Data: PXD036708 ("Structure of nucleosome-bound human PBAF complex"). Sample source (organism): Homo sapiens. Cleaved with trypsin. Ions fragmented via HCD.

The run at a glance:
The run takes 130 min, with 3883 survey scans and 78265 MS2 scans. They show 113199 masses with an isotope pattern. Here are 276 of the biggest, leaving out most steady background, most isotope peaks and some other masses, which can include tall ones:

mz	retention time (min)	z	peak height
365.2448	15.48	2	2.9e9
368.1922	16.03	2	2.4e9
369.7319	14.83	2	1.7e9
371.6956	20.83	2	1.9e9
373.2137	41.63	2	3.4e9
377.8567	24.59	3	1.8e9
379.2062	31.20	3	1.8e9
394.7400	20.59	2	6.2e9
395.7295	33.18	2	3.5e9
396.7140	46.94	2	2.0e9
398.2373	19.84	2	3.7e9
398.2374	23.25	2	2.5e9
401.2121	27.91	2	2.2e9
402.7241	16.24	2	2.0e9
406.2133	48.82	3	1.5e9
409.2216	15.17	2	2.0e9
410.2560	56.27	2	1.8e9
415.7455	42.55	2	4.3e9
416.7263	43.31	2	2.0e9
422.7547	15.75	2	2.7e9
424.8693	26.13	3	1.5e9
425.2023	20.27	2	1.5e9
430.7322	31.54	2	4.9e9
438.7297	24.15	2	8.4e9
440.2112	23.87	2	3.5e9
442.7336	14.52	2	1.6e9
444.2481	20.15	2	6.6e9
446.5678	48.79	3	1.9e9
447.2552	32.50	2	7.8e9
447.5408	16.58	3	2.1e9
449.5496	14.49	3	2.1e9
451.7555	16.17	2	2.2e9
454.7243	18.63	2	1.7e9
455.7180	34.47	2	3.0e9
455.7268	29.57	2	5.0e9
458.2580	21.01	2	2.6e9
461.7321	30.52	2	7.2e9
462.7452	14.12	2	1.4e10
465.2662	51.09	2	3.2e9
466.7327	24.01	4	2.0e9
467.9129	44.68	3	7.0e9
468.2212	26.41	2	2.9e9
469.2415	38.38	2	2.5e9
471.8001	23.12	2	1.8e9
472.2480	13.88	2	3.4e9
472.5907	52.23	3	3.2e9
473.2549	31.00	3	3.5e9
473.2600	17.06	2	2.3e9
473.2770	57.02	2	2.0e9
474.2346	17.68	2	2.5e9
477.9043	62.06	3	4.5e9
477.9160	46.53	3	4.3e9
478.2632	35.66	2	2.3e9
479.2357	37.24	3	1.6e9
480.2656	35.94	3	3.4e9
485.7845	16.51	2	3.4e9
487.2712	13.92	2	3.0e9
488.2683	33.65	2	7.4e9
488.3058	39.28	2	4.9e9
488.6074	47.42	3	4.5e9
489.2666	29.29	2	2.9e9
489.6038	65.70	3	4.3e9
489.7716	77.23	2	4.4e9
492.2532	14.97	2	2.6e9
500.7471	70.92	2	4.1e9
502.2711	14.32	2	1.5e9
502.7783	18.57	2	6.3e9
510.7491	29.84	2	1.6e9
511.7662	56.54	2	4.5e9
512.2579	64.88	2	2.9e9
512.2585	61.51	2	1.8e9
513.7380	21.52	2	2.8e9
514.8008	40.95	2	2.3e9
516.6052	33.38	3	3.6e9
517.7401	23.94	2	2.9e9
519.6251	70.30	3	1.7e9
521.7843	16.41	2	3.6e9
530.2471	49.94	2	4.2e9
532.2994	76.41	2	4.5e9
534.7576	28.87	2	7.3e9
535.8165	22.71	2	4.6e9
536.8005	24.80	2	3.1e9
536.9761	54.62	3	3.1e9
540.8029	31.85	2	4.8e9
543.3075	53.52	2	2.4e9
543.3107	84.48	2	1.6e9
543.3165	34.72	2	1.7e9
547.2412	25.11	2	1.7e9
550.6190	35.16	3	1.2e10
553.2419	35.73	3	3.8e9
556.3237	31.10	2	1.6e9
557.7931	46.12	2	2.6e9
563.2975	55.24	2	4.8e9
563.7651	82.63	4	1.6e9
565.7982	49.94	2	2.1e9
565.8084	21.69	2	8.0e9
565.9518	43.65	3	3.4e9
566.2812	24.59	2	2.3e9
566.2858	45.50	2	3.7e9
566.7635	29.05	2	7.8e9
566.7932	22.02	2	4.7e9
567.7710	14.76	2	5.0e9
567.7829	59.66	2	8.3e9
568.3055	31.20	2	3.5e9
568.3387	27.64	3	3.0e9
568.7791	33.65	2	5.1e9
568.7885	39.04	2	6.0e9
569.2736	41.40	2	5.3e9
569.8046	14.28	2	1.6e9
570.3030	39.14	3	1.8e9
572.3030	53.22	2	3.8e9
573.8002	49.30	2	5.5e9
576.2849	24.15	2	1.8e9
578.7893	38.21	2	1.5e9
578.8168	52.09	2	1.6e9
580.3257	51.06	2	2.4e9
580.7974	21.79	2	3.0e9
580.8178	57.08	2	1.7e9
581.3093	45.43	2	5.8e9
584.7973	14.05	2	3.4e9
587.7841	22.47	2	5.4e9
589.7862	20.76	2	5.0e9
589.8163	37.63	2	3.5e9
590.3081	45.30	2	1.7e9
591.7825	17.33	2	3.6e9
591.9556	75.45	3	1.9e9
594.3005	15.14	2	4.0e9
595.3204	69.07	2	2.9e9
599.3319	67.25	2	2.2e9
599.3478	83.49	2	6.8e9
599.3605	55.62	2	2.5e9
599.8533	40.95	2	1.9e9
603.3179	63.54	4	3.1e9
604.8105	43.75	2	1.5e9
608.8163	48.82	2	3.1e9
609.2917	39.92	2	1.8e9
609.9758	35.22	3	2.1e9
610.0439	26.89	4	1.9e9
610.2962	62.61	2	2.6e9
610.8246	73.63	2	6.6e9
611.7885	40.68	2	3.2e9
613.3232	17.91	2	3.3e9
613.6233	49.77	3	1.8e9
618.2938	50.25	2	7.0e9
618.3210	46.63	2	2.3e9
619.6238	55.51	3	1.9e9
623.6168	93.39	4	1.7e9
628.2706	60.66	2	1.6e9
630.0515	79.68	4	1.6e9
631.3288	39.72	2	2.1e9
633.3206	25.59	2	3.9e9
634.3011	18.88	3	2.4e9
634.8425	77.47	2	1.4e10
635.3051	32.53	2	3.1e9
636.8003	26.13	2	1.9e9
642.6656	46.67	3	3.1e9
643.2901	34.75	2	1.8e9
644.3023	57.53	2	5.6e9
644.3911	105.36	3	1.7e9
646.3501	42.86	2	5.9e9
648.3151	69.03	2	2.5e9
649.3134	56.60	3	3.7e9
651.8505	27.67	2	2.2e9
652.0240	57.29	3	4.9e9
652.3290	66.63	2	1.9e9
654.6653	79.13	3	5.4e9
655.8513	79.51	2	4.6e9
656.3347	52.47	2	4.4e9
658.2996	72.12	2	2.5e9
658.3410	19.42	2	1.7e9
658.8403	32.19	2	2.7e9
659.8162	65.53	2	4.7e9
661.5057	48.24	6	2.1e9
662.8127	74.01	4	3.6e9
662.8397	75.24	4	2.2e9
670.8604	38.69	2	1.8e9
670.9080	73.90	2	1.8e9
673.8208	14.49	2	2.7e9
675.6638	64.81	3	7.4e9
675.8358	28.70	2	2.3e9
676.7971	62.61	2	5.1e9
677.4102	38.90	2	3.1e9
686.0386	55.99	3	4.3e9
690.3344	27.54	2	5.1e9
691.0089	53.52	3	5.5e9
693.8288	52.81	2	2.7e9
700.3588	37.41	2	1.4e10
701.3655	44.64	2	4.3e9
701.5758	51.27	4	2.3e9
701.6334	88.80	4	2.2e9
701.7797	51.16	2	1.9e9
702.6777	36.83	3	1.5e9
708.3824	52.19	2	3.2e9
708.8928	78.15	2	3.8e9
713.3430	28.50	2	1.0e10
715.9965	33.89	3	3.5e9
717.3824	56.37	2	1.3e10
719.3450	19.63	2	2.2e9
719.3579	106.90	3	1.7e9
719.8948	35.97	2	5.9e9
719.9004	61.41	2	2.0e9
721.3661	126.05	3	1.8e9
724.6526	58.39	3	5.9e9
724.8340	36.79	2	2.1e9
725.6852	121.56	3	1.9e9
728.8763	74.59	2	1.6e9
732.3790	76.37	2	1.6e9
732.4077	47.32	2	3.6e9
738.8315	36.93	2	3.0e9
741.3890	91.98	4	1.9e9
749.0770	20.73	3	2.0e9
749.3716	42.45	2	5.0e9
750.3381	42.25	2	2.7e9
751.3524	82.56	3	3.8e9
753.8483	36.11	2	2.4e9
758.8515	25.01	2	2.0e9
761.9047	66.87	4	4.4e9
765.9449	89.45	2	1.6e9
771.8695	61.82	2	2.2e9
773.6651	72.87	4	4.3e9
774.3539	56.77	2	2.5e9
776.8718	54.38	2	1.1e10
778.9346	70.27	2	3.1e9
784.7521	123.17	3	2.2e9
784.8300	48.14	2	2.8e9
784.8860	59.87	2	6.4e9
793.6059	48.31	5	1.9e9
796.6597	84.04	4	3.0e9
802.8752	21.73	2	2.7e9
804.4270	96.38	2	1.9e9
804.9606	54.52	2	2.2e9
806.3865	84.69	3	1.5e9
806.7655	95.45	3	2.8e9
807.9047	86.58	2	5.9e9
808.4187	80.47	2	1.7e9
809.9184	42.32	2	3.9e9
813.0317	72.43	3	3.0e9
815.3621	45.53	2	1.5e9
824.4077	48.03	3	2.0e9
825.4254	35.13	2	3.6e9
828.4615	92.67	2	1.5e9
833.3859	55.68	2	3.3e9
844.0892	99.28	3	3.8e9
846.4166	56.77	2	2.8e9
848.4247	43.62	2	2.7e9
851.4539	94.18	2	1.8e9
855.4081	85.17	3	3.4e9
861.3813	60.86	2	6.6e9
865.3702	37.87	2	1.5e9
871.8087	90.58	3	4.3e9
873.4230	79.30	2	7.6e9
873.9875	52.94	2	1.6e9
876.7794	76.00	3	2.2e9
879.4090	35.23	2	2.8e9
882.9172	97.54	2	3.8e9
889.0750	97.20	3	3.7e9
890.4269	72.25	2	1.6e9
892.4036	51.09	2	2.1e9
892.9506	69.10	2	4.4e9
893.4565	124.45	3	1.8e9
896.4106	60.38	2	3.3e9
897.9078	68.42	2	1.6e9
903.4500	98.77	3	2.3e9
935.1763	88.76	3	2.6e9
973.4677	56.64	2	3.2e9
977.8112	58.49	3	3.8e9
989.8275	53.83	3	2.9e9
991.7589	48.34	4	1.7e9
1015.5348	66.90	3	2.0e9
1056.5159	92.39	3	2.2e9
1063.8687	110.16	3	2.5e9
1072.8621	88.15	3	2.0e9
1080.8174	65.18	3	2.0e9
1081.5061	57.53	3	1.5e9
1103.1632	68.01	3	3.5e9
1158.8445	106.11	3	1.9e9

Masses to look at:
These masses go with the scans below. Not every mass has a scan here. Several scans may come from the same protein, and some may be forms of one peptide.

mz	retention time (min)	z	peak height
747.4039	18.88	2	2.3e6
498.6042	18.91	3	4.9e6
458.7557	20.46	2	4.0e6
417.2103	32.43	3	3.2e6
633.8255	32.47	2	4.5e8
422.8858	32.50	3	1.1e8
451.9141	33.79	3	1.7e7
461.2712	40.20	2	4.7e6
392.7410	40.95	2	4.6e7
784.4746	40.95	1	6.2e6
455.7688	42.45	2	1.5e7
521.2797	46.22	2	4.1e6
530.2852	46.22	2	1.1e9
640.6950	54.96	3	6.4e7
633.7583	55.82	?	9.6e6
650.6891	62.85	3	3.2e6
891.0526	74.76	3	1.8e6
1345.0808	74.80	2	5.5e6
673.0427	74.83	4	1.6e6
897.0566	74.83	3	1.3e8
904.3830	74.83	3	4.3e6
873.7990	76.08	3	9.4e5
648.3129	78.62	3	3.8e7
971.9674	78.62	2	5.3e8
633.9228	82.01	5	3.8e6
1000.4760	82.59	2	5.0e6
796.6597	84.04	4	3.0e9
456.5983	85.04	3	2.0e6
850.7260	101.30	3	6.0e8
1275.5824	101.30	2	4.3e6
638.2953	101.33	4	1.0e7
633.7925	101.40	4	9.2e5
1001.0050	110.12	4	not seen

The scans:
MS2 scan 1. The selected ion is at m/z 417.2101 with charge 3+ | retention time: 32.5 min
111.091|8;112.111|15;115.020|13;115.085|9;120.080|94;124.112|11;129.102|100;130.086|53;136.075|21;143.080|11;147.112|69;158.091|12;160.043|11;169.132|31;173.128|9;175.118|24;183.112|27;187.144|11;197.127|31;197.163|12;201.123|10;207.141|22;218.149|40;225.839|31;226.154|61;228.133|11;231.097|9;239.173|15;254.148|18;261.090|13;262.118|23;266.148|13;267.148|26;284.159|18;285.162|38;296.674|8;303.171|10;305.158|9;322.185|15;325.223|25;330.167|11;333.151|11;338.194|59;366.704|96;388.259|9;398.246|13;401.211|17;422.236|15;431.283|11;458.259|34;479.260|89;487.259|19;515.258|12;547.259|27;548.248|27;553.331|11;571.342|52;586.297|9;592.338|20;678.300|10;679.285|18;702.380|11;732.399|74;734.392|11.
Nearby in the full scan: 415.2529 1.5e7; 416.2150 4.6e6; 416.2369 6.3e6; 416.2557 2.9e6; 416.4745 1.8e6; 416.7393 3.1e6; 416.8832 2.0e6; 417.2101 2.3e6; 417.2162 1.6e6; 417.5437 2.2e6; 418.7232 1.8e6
Assigned peaks: 175.12 (y_1 +R), 322.19 (y_2 +F), 548.25 (y_4 +EN[-17.0265]), 679.29 (y_5 +M), 458.26 (b_4), 571.34 (b_5 +L), 702.38 (b_6 +M), 158.09 (y_1-NH3), 305.16 (y_2-NH3), 553.33 (b_5-H2O), 120.08 (Imm-F)
Assignment: KTEVLMEN[-17.0265]FR 70%; alternatively another sequence or form 30%
Source protein: RuvB-like 1 (RUVBL1, Q9Y265), if the peptide is right

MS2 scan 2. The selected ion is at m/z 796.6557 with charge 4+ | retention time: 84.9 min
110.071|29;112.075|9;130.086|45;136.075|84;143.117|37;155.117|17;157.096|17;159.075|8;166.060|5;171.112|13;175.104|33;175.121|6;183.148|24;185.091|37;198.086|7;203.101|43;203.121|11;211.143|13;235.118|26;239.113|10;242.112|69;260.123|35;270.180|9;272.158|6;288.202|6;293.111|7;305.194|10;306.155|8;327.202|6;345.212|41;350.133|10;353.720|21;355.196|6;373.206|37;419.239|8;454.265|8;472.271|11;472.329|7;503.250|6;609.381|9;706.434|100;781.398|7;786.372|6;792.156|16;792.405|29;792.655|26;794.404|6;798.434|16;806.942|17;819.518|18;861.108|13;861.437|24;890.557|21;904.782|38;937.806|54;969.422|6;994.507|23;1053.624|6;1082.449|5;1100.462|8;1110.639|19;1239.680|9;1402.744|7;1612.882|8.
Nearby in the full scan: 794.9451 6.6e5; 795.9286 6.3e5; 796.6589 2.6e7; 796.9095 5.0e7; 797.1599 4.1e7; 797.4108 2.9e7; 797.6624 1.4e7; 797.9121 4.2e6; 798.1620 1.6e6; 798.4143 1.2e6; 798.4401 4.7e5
Assigned peaks: 175.12 (y_1 +R), 288.20 (y_2 +L), 609.38 (y_5 +HAI), 305.19 (y_5^2), 706.43 (y_6 +P), 353.72 (y_6^2), 819.52 (y_7 +L), 890.56 (y_8 +A), 1053.62 (y_9 +Y), 1110.64 (y_10 +G), 1239.68 (y_11 +E), 1402.74 (y_12 +Y), 1612.88 (y_14 +PI), 806.94 (y_14^2), 861.11 (y_24^3), 937.81 (y_26^3 +VM), 994.51 (y_28^3 +GI), 203.10 (b_2 +TT), 260.12 (b_3 +G), 373.21 (b_4 +I), 472.27 (b_5 +V), 786.37 (b_16^2), 345.21 (y_6-NH3^2), 798.43 (y_14-NH3^2), 185.09 (b_2-H2O), 242.11 (b_3-H2O), 355.20 (b_4-H2O), 454.27 (b_5-H2O), 792.16 (prec-H2O^4), 792.41 (prec-NH3^4), 143.12 (int GI-CO), 157.10 (int GV), 159.08 (int TG), 171.11 (int GI), 183.15 (int PI-CO), 211.14 (int PI), 235.12 (int PH), 239.11 (int TH), 270.18 (int GIV), 272.16 (int TGI), 293.11 (int YE), 306.16 (int PHA), 350.13 (int YEG), 419.24 (int ALPH), 503.25 (int PIYE), 110.07 (Imm-H), 136.08 (Imm-Y), 792.66 (prec-NH3^4 13C), 861.44 (y_24^3 13C)
Assignment: TTGIVMDSGDGVTHTVPIYEGYALPHAILR 99%
Source protein: Actin, cytoplasmic 2 (ACTG1, P63261) (or a close relative)

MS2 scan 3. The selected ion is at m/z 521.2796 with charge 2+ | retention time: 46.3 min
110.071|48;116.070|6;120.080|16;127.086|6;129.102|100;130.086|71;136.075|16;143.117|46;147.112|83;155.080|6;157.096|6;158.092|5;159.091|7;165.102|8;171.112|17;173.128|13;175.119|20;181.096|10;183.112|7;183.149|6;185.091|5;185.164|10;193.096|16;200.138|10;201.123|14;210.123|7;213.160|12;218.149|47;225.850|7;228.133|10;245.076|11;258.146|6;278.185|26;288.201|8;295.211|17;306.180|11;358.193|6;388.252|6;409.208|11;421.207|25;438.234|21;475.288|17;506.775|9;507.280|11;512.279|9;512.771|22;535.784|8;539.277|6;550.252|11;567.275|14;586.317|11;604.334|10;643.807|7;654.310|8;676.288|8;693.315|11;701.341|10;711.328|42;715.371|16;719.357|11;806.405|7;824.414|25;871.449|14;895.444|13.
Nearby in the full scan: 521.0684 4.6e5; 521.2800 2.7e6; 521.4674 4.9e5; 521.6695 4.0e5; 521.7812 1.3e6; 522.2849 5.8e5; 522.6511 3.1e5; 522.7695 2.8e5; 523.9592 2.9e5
Assigned peaks: 147.11 (y_1 +K), 218.15 (y_2 +A), 388.25 (y_4 +GL), 475.29 (y_5 +S), 604.33 (y_6 +E), 701.34 (y_7 +D[-18.0106]), 871.45 (y_9 +GL), 171.11 (b_2 +GL), 228.13 (b_3 +G), 438.23 (b_5 +LD[-18.0106]), 567.28 (b_6 +E), 654.31 (b_7 +S), 711.33 (b_8 +G), 824.41 (b_9 +L), 895.44 (b_10 +A), 129.10 (y_1-H2O), 130.09 (y_1-NH3), 201.12 (y_2-NH3), 586.32 (y_6-H2O), 210.12 (b_3-H2O), 693.32 (b_8-H2O), 806.41 (b_9-H2O), 143.12 (a_2), 200.14 (a_3), 539.28 (a_6), 512.28 (prec-H2O^2), 512.77 (prec-NH3^2), 258.15 (int SGL)
Assignment: GLGLD[-18.0106]ESGLAK 75%; alternatively another sequence or form 25%
Source protein: RuvB-like 1 (RUVBL1, Q9Y265), if the peptide is right

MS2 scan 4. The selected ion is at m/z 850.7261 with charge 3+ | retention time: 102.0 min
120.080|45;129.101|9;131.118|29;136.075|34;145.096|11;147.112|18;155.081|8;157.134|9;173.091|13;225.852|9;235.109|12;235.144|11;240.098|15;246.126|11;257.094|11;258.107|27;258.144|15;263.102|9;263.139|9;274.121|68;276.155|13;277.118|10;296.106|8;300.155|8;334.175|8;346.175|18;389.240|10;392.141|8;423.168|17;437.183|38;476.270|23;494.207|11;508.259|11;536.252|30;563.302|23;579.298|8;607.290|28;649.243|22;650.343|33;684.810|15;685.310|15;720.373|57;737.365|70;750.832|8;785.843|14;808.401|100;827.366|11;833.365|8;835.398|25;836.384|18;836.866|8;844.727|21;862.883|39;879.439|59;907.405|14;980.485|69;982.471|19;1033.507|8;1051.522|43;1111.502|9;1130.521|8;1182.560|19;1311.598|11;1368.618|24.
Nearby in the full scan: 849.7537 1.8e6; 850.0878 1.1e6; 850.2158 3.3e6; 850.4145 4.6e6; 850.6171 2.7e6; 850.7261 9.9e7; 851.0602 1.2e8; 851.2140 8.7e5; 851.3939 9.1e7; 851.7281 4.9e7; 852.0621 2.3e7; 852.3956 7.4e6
Assigned peaks: 147.11 (y_1 +K), 276.16 (y_2 +E), 389.24 (y_3 +L), 476.27 (y_4 +S), 563.30 (y_5 +S), 737.37 (y_7 +SS), 808.40 (y_8 +A), 879.44 (y_9 +A), 980.49 (y_10 +T), 1051.52 (y_11 +A), 1182.56 (y_12 +M), 1311.60 (y_13 +E), 274.12 (b_2 +LC[+57.0215]), 437.18 (b_3 +Y), 536.25 (b_4 +V), 607.29 (b_5 +A), 720.37 (b_6 +L), 835.40 (b_7 +D), 982.47 (b_8 +F), 1111.50 (b_9 +E), 1368.62 (b_11 +QE), 129.10 (y_1-H2O), 258.14 (y_2-H2O), 1033.51 (y_11-H2O), 1130.52 (y_21-NH3^2), 246.13 (a_2), 508.26 (a_4), 579.30 (a_5), 844.73 (prec-H2O^3), 145.10 (int AT-CO), 155.08 (int AT-H2O), 173.09 (int AT), 235.14 (int YV-CO), 240.10 (int EQ-H2O), 258.11 (int EQ), 263.10 (int DF), 263.14 (int YV), 277.12 (int FE), 300.16 (int ALD), 334.18 (int YVA), 392.14 (int DFE), 423.17 (int C[+57.0215]YV), 494.21 (int C[+57.0215]YVA), 120.08 (Imm-F), 136.08 (Imm-Y)
Assignment: LC[+57.0215]YVALDFEQEMATAASSSSLEK 99%
Source protein: Actin, cytoplasmic 2 (ACTG1, P63261) (or a close relative)

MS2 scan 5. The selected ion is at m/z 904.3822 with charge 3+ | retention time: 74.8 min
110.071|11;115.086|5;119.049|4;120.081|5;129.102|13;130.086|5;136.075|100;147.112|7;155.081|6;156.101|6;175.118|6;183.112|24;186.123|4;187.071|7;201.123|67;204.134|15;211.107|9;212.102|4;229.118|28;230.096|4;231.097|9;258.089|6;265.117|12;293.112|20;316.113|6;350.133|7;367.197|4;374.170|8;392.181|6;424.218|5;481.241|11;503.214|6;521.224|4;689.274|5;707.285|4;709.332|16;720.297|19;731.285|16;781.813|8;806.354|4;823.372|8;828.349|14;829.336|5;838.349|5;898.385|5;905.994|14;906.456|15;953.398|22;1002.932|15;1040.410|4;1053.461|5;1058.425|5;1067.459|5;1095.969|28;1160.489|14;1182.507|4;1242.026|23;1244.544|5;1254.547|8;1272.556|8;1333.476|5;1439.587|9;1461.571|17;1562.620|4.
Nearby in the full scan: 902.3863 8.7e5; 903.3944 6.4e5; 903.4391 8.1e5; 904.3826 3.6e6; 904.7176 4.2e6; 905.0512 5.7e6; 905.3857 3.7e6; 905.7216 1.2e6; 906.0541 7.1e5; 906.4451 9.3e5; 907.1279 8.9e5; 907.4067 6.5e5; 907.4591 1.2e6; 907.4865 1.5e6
Assigned peaks: no ion series assigned
Assignment: no reliable match

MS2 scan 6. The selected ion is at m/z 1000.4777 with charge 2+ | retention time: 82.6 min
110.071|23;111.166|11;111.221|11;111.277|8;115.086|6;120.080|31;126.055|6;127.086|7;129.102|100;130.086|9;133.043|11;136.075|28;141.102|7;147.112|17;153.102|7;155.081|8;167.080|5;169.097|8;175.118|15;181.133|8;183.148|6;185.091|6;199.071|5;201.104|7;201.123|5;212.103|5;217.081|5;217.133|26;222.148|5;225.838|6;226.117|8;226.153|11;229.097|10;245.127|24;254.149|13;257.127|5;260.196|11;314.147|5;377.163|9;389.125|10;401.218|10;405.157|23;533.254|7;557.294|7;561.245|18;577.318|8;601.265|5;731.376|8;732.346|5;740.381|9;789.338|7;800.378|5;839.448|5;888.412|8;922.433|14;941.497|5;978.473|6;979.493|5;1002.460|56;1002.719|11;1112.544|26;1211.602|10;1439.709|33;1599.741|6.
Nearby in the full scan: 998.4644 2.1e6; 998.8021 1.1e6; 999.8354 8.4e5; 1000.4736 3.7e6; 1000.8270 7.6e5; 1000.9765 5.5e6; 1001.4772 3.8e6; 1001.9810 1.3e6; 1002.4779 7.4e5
Assigned peaks: 147.11 (y_1 +K), 260.20 (y_2 +I), 577.32 (y_5 +STE), 740.38 (y_6 +Y), 839.45 (y_7 +V), 1112.54 (y_10 +GSE), 1211.60 (y_11 +V), 1439.71 (y_13 +PM), 1599.74 (y_14 +C[+57.0215]), 800.38 (y_14^2), 922.43 (y_16^2 +PF), 254.15 (b_2 +[+57.0215]-VP), 401.22 (b_3 +F), 561.25 (b_4 +C[+57.0215]), 789.34 (b_6 +PM), 888.41 (b_7 +V), 130.09 (y_1-NH3), 129.10 (a_1), 226.15 (a_2), 533.25 (a_4), 199.07 (int SE-H2O), 217.08 (int SE), 217.13 (int PF-CO), 245.13 (int PF), 405.16 (int PFC[+57.0215]), 601.27 (int PMVGSE), 120.08 (Imm-F), 133.04 (Imm-C(cam)), 136.08 (Imm-Y)
Assignment: [+57.0215]-VPFC[+57.0215]PMVGSEVYSTEIK 85%; alternatively another sequence or form 15%
Source protein: RuvB-like 1 (RUVBL1, Q9Y265)

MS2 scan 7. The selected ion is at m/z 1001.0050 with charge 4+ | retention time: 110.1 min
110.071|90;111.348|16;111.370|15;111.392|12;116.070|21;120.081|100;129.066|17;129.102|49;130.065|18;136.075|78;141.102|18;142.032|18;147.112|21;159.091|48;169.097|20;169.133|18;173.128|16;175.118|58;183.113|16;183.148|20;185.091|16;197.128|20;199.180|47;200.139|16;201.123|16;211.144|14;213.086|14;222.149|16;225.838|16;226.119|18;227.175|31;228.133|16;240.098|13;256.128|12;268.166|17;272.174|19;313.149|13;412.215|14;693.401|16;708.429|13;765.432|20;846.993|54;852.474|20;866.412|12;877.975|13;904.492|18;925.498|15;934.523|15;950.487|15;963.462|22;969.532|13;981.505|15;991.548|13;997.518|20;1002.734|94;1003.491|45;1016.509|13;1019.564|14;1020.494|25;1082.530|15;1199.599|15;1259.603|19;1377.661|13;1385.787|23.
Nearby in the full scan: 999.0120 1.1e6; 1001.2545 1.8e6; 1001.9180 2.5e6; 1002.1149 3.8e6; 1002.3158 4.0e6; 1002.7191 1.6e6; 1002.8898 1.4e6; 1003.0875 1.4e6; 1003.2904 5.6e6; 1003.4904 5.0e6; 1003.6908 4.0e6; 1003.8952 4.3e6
Assigned peaks: no ion series assigned
Assignment: no reliable match

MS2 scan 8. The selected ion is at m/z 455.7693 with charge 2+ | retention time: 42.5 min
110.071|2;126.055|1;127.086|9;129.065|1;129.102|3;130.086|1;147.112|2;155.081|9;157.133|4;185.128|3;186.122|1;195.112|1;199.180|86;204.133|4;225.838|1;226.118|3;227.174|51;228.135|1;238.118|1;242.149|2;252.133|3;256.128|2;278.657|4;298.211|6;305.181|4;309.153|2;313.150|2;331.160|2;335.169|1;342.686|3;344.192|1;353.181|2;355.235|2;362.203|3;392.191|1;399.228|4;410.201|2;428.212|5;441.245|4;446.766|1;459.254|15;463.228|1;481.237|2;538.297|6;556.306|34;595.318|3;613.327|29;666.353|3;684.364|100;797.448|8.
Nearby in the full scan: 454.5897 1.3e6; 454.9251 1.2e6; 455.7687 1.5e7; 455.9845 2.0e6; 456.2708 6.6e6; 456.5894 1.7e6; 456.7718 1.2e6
Assigned peaks: 147.11 (y_1 +K), 204.13 (y_2 +G), 305.18 (y_3 +T), 362.20 (y_4 +G), 459.25 (y_5 +P), 556.31 (y_6 +P), 278.66 (y_6^2), 613.33 (y_7 +G), 684.36 (y_8 +A), 342.69 (y_8^2), 797.45 (y_9 +L), 399.23 (y_9^2), 227.17 (b_2 +LL), 298.21 (b_3 +A), 355.24 (b_4 +G), 129.10 (y_1-H2O), 130.09 (y_1-NH3), 186.12 (y_2-H2O), 344.19 (y_4-H2O), 441.25 (y_5-H2O), 538.30 (y_6-H2O), 595.32 (y_7-H2O), 666.35 (y_8-H2O), 199.18 (a_2), 446.77 (prec-H2O^2), 127.09 (int GP-CO), 129.07 (int AG), 155.08 (int GP), 157.13 (int LA-CO), 185.13 (int LA), 195.11 (int PP), 226.12 (int AGP), 238.12 (int PGT-H2O), 242.15 (int LAG), 252.13 (int GPP), 256.13 (int PGT), 309.15 (int GPPG), 313.15 (int PGTG), 353.18 (int PPGT), 410.20 (int PPGTG)
Assignment: LLAGPPGTGK 99%
Source protein: RuvB-like 1 (RUVBL1, Q9Y265) (or a close relative)

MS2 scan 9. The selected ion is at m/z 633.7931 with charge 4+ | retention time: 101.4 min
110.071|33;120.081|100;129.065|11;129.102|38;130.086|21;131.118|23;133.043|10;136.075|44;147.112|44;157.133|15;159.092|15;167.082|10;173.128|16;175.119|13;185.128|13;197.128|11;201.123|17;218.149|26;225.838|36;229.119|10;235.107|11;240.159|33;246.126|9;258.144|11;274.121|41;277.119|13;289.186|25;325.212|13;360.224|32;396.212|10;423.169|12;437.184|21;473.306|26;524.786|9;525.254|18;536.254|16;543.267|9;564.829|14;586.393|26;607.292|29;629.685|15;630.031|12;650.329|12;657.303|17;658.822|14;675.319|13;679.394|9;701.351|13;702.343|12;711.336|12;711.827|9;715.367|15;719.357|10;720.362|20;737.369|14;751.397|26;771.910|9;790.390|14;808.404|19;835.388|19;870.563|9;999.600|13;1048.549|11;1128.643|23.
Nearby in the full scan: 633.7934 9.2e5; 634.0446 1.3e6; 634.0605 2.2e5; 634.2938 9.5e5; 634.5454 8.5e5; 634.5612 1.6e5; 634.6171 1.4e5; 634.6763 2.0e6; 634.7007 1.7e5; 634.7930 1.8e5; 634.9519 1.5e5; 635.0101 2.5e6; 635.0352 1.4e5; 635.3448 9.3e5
Assigned peaks: no ion series assigned
Assignment: unassigned

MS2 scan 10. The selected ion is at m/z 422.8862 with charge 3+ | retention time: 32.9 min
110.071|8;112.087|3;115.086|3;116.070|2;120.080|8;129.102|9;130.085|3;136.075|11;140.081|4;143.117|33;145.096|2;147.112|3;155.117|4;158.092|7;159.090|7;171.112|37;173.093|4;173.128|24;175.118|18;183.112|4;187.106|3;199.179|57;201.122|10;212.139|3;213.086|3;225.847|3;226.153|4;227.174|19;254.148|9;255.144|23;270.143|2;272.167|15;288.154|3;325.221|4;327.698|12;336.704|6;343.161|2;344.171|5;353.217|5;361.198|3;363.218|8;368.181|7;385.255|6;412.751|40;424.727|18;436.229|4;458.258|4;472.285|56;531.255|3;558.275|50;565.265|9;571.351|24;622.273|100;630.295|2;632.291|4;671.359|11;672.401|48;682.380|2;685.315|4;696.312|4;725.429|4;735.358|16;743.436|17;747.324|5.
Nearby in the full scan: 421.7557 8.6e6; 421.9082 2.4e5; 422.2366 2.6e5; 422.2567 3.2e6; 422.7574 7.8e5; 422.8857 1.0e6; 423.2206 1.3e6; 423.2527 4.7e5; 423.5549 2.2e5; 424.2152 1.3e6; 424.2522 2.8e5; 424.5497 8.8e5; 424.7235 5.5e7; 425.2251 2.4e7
Assigned peaks: 175.12 (y_1 +R), 436.23 (y_3 +NF), 565.27 (y_4 +E), 696.31 (y_5 +M), 458.26 (b_4), 158.09 (y_1-NH3), 212.14 (b_2-H2O), 112.09 (Imm-R-NH3), 120.08 (Imm-F)
Assignment: KTEVLMENFR 90%
Source protein: RuvB-like 1 (RUVBL1, Q9Y265)

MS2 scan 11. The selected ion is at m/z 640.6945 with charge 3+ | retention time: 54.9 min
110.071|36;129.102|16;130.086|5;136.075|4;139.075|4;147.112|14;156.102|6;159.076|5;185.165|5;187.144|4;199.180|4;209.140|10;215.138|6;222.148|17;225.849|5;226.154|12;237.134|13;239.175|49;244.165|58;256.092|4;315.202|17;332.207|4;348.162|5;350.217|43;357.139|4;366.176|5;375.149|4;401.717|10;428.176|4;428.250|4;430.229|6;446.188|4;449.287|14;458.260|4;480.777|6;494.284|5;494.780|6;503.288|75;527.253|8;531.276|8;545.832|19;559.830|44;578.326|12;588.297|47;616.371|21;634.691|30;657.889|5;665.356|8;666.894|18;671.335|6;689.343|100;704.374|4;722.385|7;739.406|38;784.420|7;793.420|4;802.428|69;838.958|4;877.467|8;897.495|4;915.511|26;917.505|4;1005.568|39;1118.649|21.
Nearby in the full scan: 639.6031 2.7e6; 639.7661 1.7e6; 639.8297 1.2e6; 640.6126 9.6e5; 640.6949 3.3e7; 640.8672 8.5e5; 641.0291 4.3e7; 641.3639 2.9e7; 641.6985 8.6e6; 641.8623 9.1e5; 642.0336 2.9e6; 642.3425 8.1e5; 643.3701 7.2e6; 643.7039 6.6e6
Assigned peaks: no ion series assigned
Assignment: no peptide assigned

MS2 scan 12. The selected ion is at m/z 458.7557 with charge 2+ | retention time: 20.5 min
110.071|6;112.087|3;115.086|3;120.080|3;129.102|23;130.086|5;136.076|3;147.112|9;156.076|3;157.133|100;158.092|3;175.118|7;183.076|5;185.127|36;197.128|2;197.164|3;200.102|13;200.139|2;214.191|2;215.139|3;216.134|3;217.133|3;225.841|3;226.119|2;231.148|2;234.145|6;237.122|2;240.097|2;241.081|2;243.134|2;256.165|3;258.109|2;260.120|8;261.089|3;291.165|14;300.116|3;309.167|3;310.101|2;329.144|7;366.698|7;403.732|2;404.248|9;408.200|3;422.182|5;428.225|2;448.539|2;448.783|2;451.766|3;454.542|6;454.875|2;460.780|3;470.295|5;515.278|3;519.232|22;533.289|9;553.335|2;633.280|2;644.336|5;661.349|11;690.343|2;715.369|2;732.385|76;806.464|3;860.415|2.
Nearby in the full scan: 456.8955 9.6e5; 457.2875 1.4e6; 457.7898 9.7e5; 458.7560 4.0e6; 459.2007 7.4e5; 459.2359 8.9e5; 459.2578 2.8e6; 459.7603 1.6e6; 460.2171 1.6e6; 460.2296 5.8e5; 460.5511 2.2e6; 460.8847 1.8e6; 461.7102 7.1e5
Assigned peaks: 147.11 (y_1 +K), 234.15 (y_2 +S), 291.17 (y_3 +G), 404.25 (y_4 +L), 533.29 (y_5 +E), 661.35 (y_6 +Q), 732.39 (y_7 +A), 366.70 (y_7^2), 185.13 (b_2 +AI), 256.17 (b_3 +A), 129.10 (y_1-H2O), 130.09 (y_1-NH3), 216.13 (y_2-H2O), 515.28 (y_5-H2O), 715.37 (y_7-NH3), 157.13 (a_2), 200.10 (int AQ), 215.14 (int EL-CO), 240.10 (int QE-H2O), 243.13 (int EL), 258.11 (int QE), 329.14 (int AQE)
Assignment: AIAQELGSK 99%
Source protein: RuvB-like 1 (RUVBL1, Q9Y265)

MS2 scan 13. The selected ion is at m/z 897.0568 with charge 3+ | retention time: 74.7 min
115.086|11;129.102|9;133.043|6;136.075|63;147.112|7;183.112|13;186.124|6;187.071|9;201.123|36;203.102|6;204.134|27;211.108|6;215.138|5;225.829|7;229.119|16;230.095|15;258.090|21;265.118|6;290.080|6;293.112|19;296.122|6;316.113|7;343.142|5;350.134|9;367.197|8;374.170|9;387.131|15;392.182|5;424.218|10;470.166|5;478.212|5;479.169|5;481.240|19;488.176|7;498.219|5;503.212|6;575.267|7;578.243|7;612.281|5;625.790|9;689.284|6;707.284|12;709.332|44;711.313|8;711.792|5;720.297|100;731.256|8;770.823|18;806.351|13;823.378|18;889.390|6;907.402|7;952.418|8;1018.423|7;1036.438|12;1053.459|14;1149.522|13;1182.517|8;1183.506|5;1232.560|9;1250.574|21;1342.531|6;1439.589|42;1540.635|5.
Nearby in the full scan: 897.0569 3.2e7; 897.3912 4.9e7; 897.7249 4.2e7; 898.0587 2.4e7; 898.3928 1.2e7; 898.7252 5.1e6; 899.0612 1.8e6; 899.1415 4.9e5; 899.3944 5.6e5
Assigned peaks: 147.11 (y_1 +K), 204.13 (y_2 +G), 367.20 (y_3 +Y), 424.22 (y_4 +G), 481.24 (y_5 +G), 612.28 (y_6 +M), 709.33 (y_7 +P), 823.38 (y_8 +N), 952.42 (y_9 +E), 1053.46 (y_10 +T), 1182.52 (y_11 +E), 1342.53 (y_12 +C[+57.0215]), 1439.59 (y_13 +P), 720.30 (y_13^2), 1540.64 (y_14 +T), 770.82 (y_14^2), 229.12 (b_2 +EV), 392.18 (b_3 +Y), 578.24 (b_5 +EG), 707.28 (b_6 +E), 806.35 (b_7 +V), 907.40 (b_8 +T), 1036.44 (b_9 +E), 1149.52 (b_10 +L), 1250.57 (b_11 +T), 129.10 (y_1-H2O), 186.12 (y_2-H2O), 711.79 (y_13-NH3^2), 211.11 (b_2-H2O), 374.17 (b_3-H2O), 503.21 (b_4-H2O), 689.28 (b_6-H2O), 889.39 (b_8-H2O), 1018.42 (b_9-H2O), 1232.56 (b_11-H2O), 201.12 (a_2), 187.07 (int EG), 215.14 (int LT), 230.10 (int PC[+57.0215]-CO), 258.09 (int PC[+57.0215]), 265.12 (int YE-CO), 290.08 (int C[+57.0215]E), 293.11 (int YE), 316.11 (int EGE), 343.14 (int NPM), 350.13 (int YEG), 387.13 (int PC[+57.0215]E), 133.04 (Imm-C(cam)), 136.08 (Imm-Y)
Assignment: EVYEGEVTELTPC[+57.0215]ETENPMGGYGK 99%
Source protein: RuvB-like 1 (RUVBL1, Q9Y265)

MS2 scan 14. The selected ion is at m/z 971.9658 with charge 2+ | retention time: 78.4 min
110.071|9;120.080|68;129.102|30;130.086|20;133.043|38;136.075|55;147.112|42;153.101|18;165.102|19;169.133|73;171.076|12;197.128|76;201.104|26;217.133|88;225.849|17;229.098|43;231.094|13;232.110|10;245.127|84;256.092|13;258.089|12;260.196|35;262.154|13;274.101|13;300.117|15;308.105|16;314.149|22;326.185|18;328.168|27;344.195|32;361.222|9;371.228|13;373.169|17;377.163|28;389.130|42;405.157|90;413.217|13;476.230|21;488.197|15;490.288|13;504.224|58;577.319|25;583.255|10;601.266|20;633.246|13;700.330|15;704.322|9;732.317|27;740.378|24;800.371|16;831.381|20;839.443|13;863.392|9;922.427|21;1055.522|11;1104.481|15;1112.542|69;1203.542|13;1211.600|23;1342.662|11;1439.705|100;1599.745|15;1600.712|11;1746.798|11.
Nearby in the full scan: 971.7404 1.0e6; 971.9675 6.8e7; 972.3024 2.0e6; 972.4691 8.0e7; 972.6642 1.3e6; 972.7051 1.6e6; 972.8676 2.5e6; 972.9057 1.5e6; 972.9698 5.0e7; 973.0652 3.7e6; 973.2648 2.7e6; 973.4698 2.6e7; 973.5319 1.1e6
Against scan 6, the neutral mass is about 57.02 Da lighter. Shared peaks include scan 6's y_6, y_7, y_10, y_11, y_13, y_14, y_14^2 and y_16^2. Moved by the same mass: scan 6's b_2 to 197.13, b_3 to 344.20, b_4 to 504.22, b_6 to 732.32, b_7 to 831.38.
Assigned peaks: 147.11 (y_1 +K), 260.20 (y_2 +I), 490.29 (y_4 +TE), 577.32 (y_5 +S), 740.38 (y_6 +Y), 839.44 (y_7 +V), 1055.52 (y_9 +SE), 1112.54 (y_10 +G), 1211.60 (y_11 +V), 1342.66 (y_12 +M), 1439.71 (y_13 +P), 1599.75 (y_14 +C[+57.0215]), 800.37 (y_14^2), 1746.80 (y_15 +F), 922.43 (y_16^2 +P), 197.13 (b_2 +VP), 344.20 (b_3 +F), 504.22 (b_4 +C[+57.0215]), 732.32 (b_6 +PM), 831.38 (b_7 +V), 1104.48 (b_10 +GSE), 1203.54 (b_11 +V), 129.10 (y_1-H2O), 130.09 (y_1-NH3), 371.23 (y_3-H2O), 476.23 (y_8-NH3^2), 326.19 (b_3-H2O), 169.13 (a_2), 704.32 (a_6), 201.10 (int PM-CO), 217.13 (int PF-CO), 229.10 (int PM), 245.13 (int PF), 256.09 (int GSE-H2O), 258.09 (int C[+57.0215]P), 274.10 (int GSE), 308.11 (int FC[+57.0215]), 328.17 (int PMV), 373.17 (int VGSE), 389.13 (int C[+57.0215]PM), 405.16 (int PFC[+57.0215]), 488.20 (int C[+57.0215]PMV), 601.27 (int PMVGSE), 633.25 (int PFC[+57.0215]PM), 120.08 (Imm-F), 133.04 (Imm-C(cam)), 136.08 (Imm-Y)
Assignment: VPFC[+57.0215]PMVGSEVYSTEIK 99%
Source protein: RuvB-like 1 (RUVBL1, Q9Y265)

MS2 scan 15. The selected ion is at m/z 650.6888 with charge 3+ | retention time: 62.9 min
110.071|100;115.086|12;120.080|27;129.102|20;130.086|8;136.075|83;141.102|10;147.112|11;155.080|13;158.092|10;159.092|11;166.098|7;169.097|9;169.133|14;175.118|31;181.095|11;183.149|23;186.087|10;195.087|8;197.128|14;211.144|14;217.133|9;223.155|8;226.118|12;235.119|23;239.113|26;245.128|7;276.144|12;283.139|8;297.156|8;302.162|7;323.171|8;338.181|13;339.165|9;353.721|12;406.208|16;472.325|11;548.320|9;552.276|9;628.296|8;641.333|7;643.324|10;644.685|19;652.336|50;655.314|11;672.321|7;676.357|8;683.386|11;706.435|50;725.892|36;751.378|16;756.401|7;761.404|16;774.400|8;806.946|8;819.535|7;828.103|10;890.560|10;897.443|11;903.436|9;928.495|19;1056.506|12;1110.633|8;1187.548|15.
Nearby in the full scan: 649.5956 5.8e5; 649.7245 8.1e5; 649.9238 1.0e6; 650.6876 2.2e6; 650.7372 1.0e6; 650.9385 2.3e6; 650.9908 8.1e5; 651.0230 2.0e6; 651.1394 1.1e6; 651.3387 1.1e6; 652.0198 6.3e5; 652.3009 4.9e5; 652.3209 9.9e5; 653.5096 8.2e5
Compared with scan 2, this peptide measures about 1233.55 Da lighter. Recurring here: that scan's y_1, y_6, y_6^2, y_8, y_10 and y_14^2.
Assigned peaks: 175.12 (y_1 +R), 472.33 (y_4 +AIL), 706.44 (y_6 +PH), 353.72 (y_6^2), 890.56 (y_8 +AL), 1110.63 (y_10 +GY), 806.95 (y_14^2), 239.11 (b_2 +HT), 338.18 (b_3 +V), 548.32 (b_5 +PI), 897.44 (b_8 +YEG), 158.09 (y_1-NH3), 644.69 (prec-H2O^3), 110.07 (Imm-H), 136.08 (Imm-Y)
Assignment: HTVPIYEGYALPHAILR 99%
Source protein: Actin, cytoplasmic 2 (ACTG1, P63261) (or a close relative)

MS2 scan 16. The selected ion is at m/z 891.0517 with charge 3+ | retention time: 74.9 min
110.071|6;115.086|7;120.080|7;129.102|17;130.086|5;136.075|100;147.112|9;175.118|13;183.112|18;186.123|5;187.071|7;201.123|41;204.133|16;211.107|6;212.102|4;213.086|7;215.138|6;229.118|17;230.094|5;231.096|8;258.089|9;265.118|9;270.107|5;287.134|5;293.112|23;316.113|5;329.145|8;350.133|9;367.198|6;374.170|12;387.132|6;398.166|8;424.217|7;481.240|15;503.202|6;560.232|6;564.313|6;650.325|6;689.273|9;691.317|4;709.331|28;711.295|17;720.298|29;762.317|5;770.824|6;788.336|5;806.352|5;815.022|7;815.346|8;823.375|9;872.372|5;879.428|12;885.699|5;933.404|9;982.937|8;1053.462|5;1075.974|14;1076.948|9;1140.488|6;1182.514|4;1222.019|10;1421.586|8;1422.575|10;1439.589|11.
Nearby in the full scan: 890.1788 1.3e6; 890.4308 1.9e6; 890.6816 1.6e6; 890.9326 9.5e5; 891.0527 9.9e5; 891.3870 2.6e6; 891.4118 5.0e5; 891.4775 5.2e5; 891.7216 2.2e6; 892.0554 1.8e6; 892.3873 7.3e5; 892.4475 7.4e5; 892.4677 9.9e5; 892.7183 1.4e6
Against scan 13, the neutral mass is about 18.02 Da lighter. Shared peaks include scan 13's y_5, y_7, y_8, y_10, y_11, y_13, y_13^2 and y_14^2.
Assigned peaks: 147.11 (y_1 +K), 204.13 (y_2 +G), 367.20 (y_3 +Y), 424.22 (y_4 +G), 481.24 (y_5 +G), 709.33 (y_7 +PM), 823.38 (y_8 +N), 1053.46 (y_10 +TE), 1182.51 (y_11 +E), 1439.59 (y_13 +PC[+57.0215]), 720.30 (y_13^2), 770.82 (y_14^2 +T), 933.40 (y_17^2 +T[-18.0106]EL), 982.94 (y_18^2 +V), 1075.97 (y_20^2 +GE), 1140.49 (y_21^2 +E), 1222.02 (y_22^2 +Y), 815.02 (y_22^3), 229.12 (b_2 +EV), 806.35 (b_7), 129.10 (y_1-H2O), 130.09 (y_1-NH3), 186.12 (y_2-H2O), 1421.59 (y_13-H2O), 1422.58 (y_13-NH3), 711.30 (y_13-H2O^2), 762.32 (y_14-NH3^2), 211.11 (b_2-H2O), 374.17 (b_3-H2O), 560.23 (b_5-H2O), 689.27 (b_6-H2O), 788.34 (b_7-H2O), 201.12 (a_2), 183.11 (int VT[-18.0106]), 187.07 (int EG), 212.10 (int NP), 213.09 (int T[-18.0106]E), 215.14 (int LT), 230.09 (int PC[+57.0215]-CO), 231.10 (int ET), 258.09 (int PC[+57.0215]), 265.12 (int YE-CO), 293.11 (int YE), 316.11 (int EGE), 350.13 (int YEG), 387.13 (int PC[+57.0215]E), 136.08 (Imm-Y)
Assignment: EVYEGEVT[-18.0106]ELTPC[+57.0215]ETENPMGGYGK 55%; alternatively EVYEGEVTE[-18.0106]LTPC[+57.0215]ETENPMGGYGK 20%; alternatively EVYEGEVTELT[-18.0106]PC[+57.0215]ETENPMGGYGK 10%; alternatively another sequence or form 15%
Too few site-determining ions to place the modification firmly.
Source protein: RuvB-like 1 (RUVBL1, Q9Y265)

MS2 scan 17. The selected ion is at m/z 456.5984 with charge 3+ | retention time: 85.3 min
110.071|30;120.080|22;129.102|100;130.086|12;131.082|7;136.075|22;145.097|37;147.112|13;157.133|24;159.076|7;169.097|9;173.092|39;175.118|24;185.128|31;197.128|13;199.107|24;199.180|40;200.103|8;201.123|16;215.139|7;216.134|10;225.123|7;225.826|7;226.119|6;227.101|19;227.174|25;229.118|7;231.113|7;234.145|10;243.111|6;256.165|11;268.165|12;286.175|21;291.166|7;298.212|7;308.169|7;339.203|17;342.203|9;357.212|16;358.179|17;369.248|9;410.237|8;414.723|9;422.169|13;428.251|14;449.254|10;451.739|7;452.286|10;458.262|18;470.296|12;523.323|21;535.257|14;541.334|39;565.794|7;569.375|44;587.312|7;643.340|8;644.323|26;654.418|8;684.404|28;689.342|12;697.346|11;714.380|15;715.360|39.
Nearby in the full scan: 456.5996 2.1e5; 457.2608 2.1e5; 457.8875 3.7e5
Relative to scan 12, this peptide measures about 451.28 Da heavier. The peaks in common include scan 12's y_1, y_2 and y_3.
Assigned peaks: 147.11 (y_1 +K), 234.15 (y_2 +S), 291.17 (y_3 +G), 643.34 (y_6 +QE[-18.0106]L), 714.38 (y_7 +A), 173.09 (b_2 +TA), 286.18 (b_3 +L), 357.21 (b_4 +A), 470.30 (b_5 +L), 541.33 (b_6 +A), 654.42 (b_7 +I), 129.10 (y_1-H2O), 130.09 (y_1-NH3), 216.13 (y_2-H2O), 697.35 (y_7-NH3), 268.17 (b_3-H2O), 339.20 (b_4-H2O), 452.29 (b_5-H2O), 523.32 (b_6-H2O), 145.10 (a_2), 256.17 (int ALA), 298.21 (int LAL), 369.25 (int ALAL)
Assignment: TALALAIAQE[-18.0106]LGSK 70%; alternatively another sequence or form 30%
Source protein: RuvB-like 1 (RUVBL1, Q9Y265), if the peptide is right

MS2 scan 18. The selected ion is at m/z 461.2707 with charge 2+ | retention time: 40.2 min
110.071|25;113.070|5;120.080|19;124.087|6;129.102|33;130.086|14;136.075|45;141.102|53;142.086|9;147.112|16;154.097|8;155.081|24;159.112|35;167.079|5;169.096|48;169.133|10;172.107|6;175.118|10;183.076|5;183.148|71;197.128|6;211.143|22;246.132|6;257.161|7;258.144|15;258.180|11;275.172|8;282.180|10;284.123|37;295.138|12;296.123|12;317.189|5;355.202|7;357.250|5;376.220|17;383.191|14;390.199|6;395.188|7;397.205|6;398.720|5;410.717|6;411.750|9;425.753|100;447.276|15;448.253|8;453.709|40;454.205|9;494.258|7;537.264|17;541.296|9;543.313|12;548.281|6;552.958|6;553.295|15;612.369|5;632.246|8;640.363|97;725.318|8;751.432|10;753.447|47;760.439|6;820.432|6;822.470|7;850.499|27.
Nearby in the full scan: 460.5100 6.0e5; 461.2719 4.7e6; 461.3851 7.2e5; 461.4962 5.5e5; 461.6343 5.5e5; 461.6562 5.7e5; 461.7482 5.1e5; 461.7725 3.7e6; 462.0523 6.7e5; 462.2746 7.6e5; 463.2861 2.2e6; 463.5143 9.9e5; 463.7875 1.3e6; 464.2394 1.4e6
Assigned peaks: 147.11 (y_1 +K), 211.14 (b_2 +LP), 383.19 (b_4 +GD), 129.10 (y_1-H2O), 130.09 (y_1-NH3), 183.15 (a_2)
Assignment: LPGDVPPVK 65%; alternatively another sequence or form 35%
Source protein: Isoform 3 of Ligand-dependent corepressor (LCOR, Q96JN0-3), if the peptide is right

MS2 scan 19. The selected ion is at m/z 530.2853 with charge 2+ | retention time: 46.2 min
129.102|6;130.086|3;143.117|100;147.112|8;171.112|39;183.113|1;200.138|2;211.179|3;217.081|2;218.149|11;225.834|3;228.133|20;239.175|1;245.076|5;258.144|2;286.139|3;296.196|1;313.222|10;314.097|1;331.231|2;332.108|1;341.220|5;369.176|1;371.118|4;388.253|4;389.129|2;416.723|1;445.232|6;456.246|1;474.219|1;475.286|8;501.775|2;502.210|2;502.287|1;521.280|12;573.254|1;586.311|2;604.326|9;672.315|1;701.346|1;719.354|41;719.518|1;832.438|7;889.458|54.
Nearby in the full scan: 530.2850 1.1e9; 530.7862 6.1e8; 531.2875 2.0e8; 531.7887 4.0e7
Assigned peaks: 147.11 (y_1 +K), 218.15 (y_2 +A), 331.23 (y_3 +L), 388.25 (y_4 +G), 475.29 (y_5 +S), 604.33 (y_6 +E), 719.35 (y_7 +D), 832.44 (y_8 +L), 416.72 (y_8^2), 889.46 (y_9 +G), 445.23 (y_9^2), 501.78 (y_10^2 +L), 171.11 (b_2 +GL), 228.13 (b_3 +G), 341.22 (b_4 +L), 456.25 (b_5 +D), 672.32 (b_7 +ES), 129.10 (y_1-H2O), 130.09 (y_1-NH3), 313.22 (y_3-H2O), 701.35 (y_7-H2O), 143.12 (a_2), 200.14 (a_3), 521.28 (prec-H2O^2), 217.08 (int ES), 245.08 (int DE), 258.14 (int SGL), 286.14 (int GLD), 314.10 (int DES-H2O), 332.11 (int DES), 389.13 (int DESG)
Assignment: GLGLDESGLAK 99%
Source protein: RuvB-like 1 (RUVBL1, Q9Y265)

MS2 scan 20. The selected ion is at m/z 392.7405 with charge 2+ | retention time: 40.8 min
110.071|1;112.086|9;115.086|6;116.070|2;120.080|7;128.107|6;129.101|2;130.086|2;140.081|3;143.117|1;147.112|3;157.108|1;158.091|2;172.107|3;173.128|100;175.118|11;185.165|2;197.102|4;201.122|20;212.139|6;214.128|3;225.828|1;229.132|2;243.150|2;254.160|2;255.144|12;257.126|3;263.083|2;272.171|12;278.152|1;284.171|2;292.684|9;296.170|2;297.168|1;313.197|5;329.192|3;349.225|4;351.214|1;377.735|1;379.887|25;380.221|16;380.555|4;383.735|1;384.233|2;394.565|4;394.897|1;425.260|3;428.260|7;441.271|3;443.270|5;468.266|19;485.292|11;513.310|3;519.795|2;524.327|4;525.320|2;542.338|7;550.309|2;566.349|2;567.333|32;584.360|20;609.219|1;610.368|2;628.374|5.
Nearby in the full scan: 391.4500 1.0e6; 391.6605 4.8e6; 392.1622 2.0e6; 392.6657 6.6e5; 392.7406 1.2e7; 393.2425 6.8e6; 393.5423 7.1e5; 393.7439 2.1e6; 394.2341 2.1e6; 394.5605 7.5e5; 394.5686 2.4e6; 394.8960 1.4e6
Assigned peaks: 175.12 (y_1 +R), 272.17 (y_2 +P), 485.29 (y_4 +GR), 243.15 (y_4^2), 584.36 (y_5 +V), 292.68 (y_5^2), 349.23 (y_6^2 +I), 201.12 (b_2 +SI), 513.31 (b_5 +VGR), 610.37 (b_6 +P), 157.11 (y_1-H2O), 158.09 (y_1-NH3), 254.16 (y_2-H2O), 255.14 (y_2-NH3), 468.27 (y_4-NH3), 567.33 (y_5-NH3), 284.17 (y_5-NH3^2), 173.13 (a_2), 383.74 (prec-H2O^2), 214.13 (int GR), 313.20 (int VGR), 112.09 (Imm-R-NH3)
Assignment: SIVGRPR 95%
Source protein: Actin, cytoplasmic 2 (ACTG1, P63261) (or a close relative)

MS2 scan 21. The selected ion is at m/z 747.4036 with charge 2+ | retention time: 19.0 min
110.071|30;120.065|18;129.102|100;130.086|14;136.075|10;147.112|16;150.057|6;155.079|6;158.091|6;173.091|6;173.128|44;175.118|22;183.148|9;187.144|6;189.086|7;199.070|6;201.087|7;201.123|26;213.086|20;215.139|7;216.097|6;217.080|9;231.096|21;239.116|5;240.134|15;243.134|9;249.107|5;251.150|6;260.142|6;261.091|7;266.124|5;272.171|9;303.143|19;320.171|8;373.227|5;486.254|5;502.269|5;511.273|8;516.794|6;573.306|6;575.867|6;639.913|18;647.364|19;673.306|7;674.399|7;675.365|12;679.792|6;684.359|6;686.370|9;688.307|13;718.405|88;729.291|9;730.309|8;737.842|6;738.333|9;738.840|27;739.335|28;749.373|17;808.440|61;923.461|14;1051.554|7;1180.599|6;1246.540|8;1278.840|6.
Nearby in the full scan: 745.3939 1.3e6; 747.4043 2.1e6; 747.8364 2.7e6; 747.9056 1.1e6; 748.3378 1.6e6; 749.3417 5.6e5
Assigned peaks: 175.12 (y_1 +R), 511.27 (y_4 +HQA), 808.44 (y_7 +PSI), 923.46 (y_8 +D), 1051.55 (y_9 +K), 1180.60 (y_10 +E), 201.12 (b_2 +SI), 686.37 (b_6), 158.09 (y_1-NH3), 173.13 (a_2), 486.25 (int LEKD), 110.07 (Imm-H)
Assignment: SILEKDPSIHQAR 99%
Source protein: Tetratricopeptide repeat protein 1 (TTC1, Q99614)

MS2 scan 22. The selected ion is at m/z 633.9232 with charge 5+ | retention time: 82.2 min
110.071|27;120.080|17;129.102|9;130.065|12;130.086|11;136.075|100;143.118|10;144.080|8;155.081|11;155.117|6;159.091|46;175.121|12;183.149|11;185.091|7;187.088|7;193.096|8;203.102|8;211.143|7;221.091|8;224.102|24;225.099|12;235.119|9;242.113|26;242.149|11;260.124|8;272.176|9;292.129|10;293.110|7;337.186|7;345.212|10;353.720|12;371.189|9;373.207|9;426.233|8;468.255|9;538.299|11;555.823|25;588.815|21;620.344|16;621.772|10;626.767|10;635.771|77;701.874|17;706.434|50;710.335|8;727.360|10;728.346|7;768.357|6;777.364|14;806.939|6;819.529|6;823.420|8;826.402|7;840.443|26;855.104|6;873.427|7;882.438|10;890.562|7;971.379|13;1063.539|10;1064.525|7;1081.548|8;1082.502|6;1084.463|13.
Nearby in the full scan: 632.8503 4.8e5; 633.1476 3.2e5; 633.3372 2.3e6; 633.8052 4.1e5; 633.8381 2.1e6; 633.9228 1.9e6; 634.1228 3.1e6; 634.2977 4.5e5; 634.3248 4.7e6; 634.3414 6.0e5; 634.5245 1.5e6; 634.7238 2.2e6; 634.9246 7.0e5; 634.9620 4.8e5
Assigned peaks: 175.12 (y_1 +R), 706.43 (y_6), 353.72 (y_6^2), 890.56 (y_8 +AL), 555.82 (y_10^2 +GY), 620.34 (y_11^2 +E), 701.87 (y_12^2 +Y), 468.26 (y_12^3), 806.94 (y_14^2 +PI), 538.30 (y_14^3), 855.10 (y_24^3), 203.10 (b_2 +TT), 260.12 (b_3 +G), 373.21 (b_4 +I), 777.36 (b_16^2), 882.44 (b_18^2 +PI), 345.21 (y_6-NH3^2), 185.09 (b_2-H2O), 242.11 (b_3-H2O), 768.36 (b_16-H2O^2), 873.43 (b_18-H2O^2), 183.15 (int PI-CO), 193.10 (int GY-CO), 211.14 (int PI), 221.09 (int GY), 235.12 (int PH), 292.13 (int GYA), 293.11 (int YE), 110.07 (Imm-H), 136.08 (Imm-Y)
Assignment: TTGIVMD[-18.0106]SGDGVTHTVPIYEGYALPHAILR 10%; alternatively TTGIVMDSGD[-18.0106]GVTHTVPIYEGYALPHAILR 10%; alternatively TTGIVMDSGDGVT[-18.0106]HTVPIYEGYALPHAILR 5%; alternatively TTGIVMDSGDGVTHT[-18.0106]VPIYEGYALPHAILR 5%; alternatively another sequence or form 70%
Too few site-determining ions to place the modification firmly.
Source protein: Actin, cytoplasmic 2 (ACTG1, P63261) (or a close relative), if the peptide is right

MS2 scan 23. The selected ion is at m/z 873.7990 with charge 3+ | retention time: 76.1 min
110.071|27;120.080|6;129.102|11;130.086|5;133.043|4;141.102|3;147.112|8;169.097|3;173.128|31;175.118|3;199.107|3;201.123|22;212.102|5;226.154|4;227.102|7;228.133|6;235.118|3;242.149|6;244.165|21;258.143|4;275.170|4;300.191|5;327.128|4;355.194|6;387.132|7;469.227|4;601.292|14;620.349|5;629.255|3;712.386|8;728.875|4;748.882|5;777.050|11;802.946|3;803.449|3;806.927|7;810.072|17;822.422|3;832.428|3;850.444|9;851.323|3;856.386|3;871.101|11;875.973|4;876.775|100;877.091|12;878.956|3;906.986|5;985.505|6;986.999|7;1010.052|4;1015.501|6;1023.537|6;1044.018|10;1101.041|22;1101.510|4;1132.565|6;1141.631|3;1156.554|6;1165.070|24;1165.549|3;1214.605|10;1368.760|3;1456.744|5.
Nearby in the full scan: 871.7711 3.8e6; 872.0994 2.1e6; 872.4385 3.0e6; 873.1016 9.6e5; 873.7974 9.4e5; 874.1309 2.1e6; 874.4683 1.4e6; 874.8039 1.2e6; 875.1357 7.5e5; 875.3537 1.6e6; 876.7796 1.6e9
Assigned peaks: no ion series assigned
Assignment: unidentified

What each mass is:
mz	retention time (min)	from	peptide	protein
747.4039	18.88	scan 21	SILEKDPSIHQAR	TTC1
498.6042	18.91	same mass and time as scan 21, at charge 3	SILEKDPSIHQAR	TTC1
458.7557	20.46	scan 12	AIAQELGSK	RUVBL1
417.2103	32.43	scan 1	KTEVLMEN[-17.0265]FR (uncertain)	RUVBL1, if the peptide is right
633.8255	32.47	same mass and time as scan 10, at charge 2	KTEVLMENFR	RUVBL1
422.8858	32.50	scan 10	KTEVLMENFR	RUVBL1
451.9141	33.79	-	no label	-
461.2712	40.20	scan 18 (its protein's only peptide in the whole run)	LPGDVPPVK (uncertain)	LCOR, if the peptide is right (rests on one peptide)
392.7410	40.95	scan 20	SIVGRPR	ACTG1 (or a close relative)
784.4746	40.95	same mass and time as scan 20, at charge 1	SIVGRPR	ACTG1 (or a close relative)
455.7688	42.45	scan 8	LLAGPPGTGK	RUVBL1 (or a close relative)
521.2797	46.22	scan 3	GLGLD[-18.0106]ESGLAK (uncertain)	RUVBL1, if the peptide is right
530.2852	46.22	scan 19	GLGLDESGLAK	RUVBL1
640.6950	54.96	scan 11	no label	-
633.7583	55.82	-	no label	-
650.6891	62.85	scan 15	HTVPIYEGYALPHAILR	ACTG1 (or a close relative)
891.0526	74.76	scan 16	EVYEGEVT[-18.0106]ELTPC[+57.0215]ETENPMGGYGK (site uncertain)	RUVBL1
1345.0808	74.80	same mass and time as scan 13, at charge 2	EVYEGEVTELTPC[+57.0215]ETENPMGGYGK	RUVBL1
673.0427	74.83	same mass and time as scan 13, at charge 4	EVYEGEVTELTPC[+57.0215]ETENPMGGYGK	RUVBL1
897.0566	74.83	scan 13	EVYEGEVTELTPC[+57.0215]ETENPMGGYGK	RUVBL1
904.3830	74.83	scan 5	no label	-
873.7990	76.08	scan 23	no label	-
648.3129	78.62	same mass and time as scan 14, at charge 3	VPFC[+57.0215]PMVGSEVYSTEIK	RUVBL1
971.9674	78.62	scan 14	VPFC[+57.0215]PMVGSEVYSTEIK	RUVBL1
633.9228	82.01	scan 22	TTGIVMD[-18.0106]SGDGVTHTVPIYEGYALPHAILR (only a guess)	ACTG1 (or a close relative), if the peptide is right
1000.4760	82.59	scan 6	[+57.0215]-VPFC[+57.0215]PMVGSEVYSTEIK	RUVBL1
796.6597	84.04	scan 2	TTGIVMDSGDGVTHTVPIYEGYALPHAILR	ACTG1 (or a close relative)
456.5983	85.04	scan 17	TALALAIAQE[-18.0106]LGSK (uncertain)	RUVBL1, if the peptide is right
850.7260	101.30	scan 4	LC[+57.0215]YVALDFEQEMATAASSSSLEK	ACTG1 (or a close relative)
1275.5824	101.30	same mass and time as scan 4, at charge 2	LC[+57.0215]YVALDFEQEMATAASSSSLEK	ACTG1 (or a close relative)
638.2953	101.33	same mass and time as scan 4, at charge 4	LC[+57.0215]YVALDFEQEMATAASSSSLEK	ACTG1 (or a close relative)
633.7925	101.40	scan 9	no label	-
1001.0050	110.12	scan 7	no label	-

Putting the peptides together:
- Scans 2, 4, 15 and 20: 4 peptides of Actin, cytoplasmic 2 (ACTG1, P63261). These scans cover residues 33-39, 148-177 and 216-238 of its 375 residues. Each could also come from a close relative. Scan 22 may belong here too.
- Scans 6, 8, 10, 12, 13, 14, 16 and 19: 6 peptides of RuvB-like 1 (RUVBL1, Q9Y265). These scans cover residues 23-33, 67-76, 82-117 and 129-152 of its 456 residues. 1 of the peptides could also come from a close relative. Scans 1, 3 and 17 may belong here too.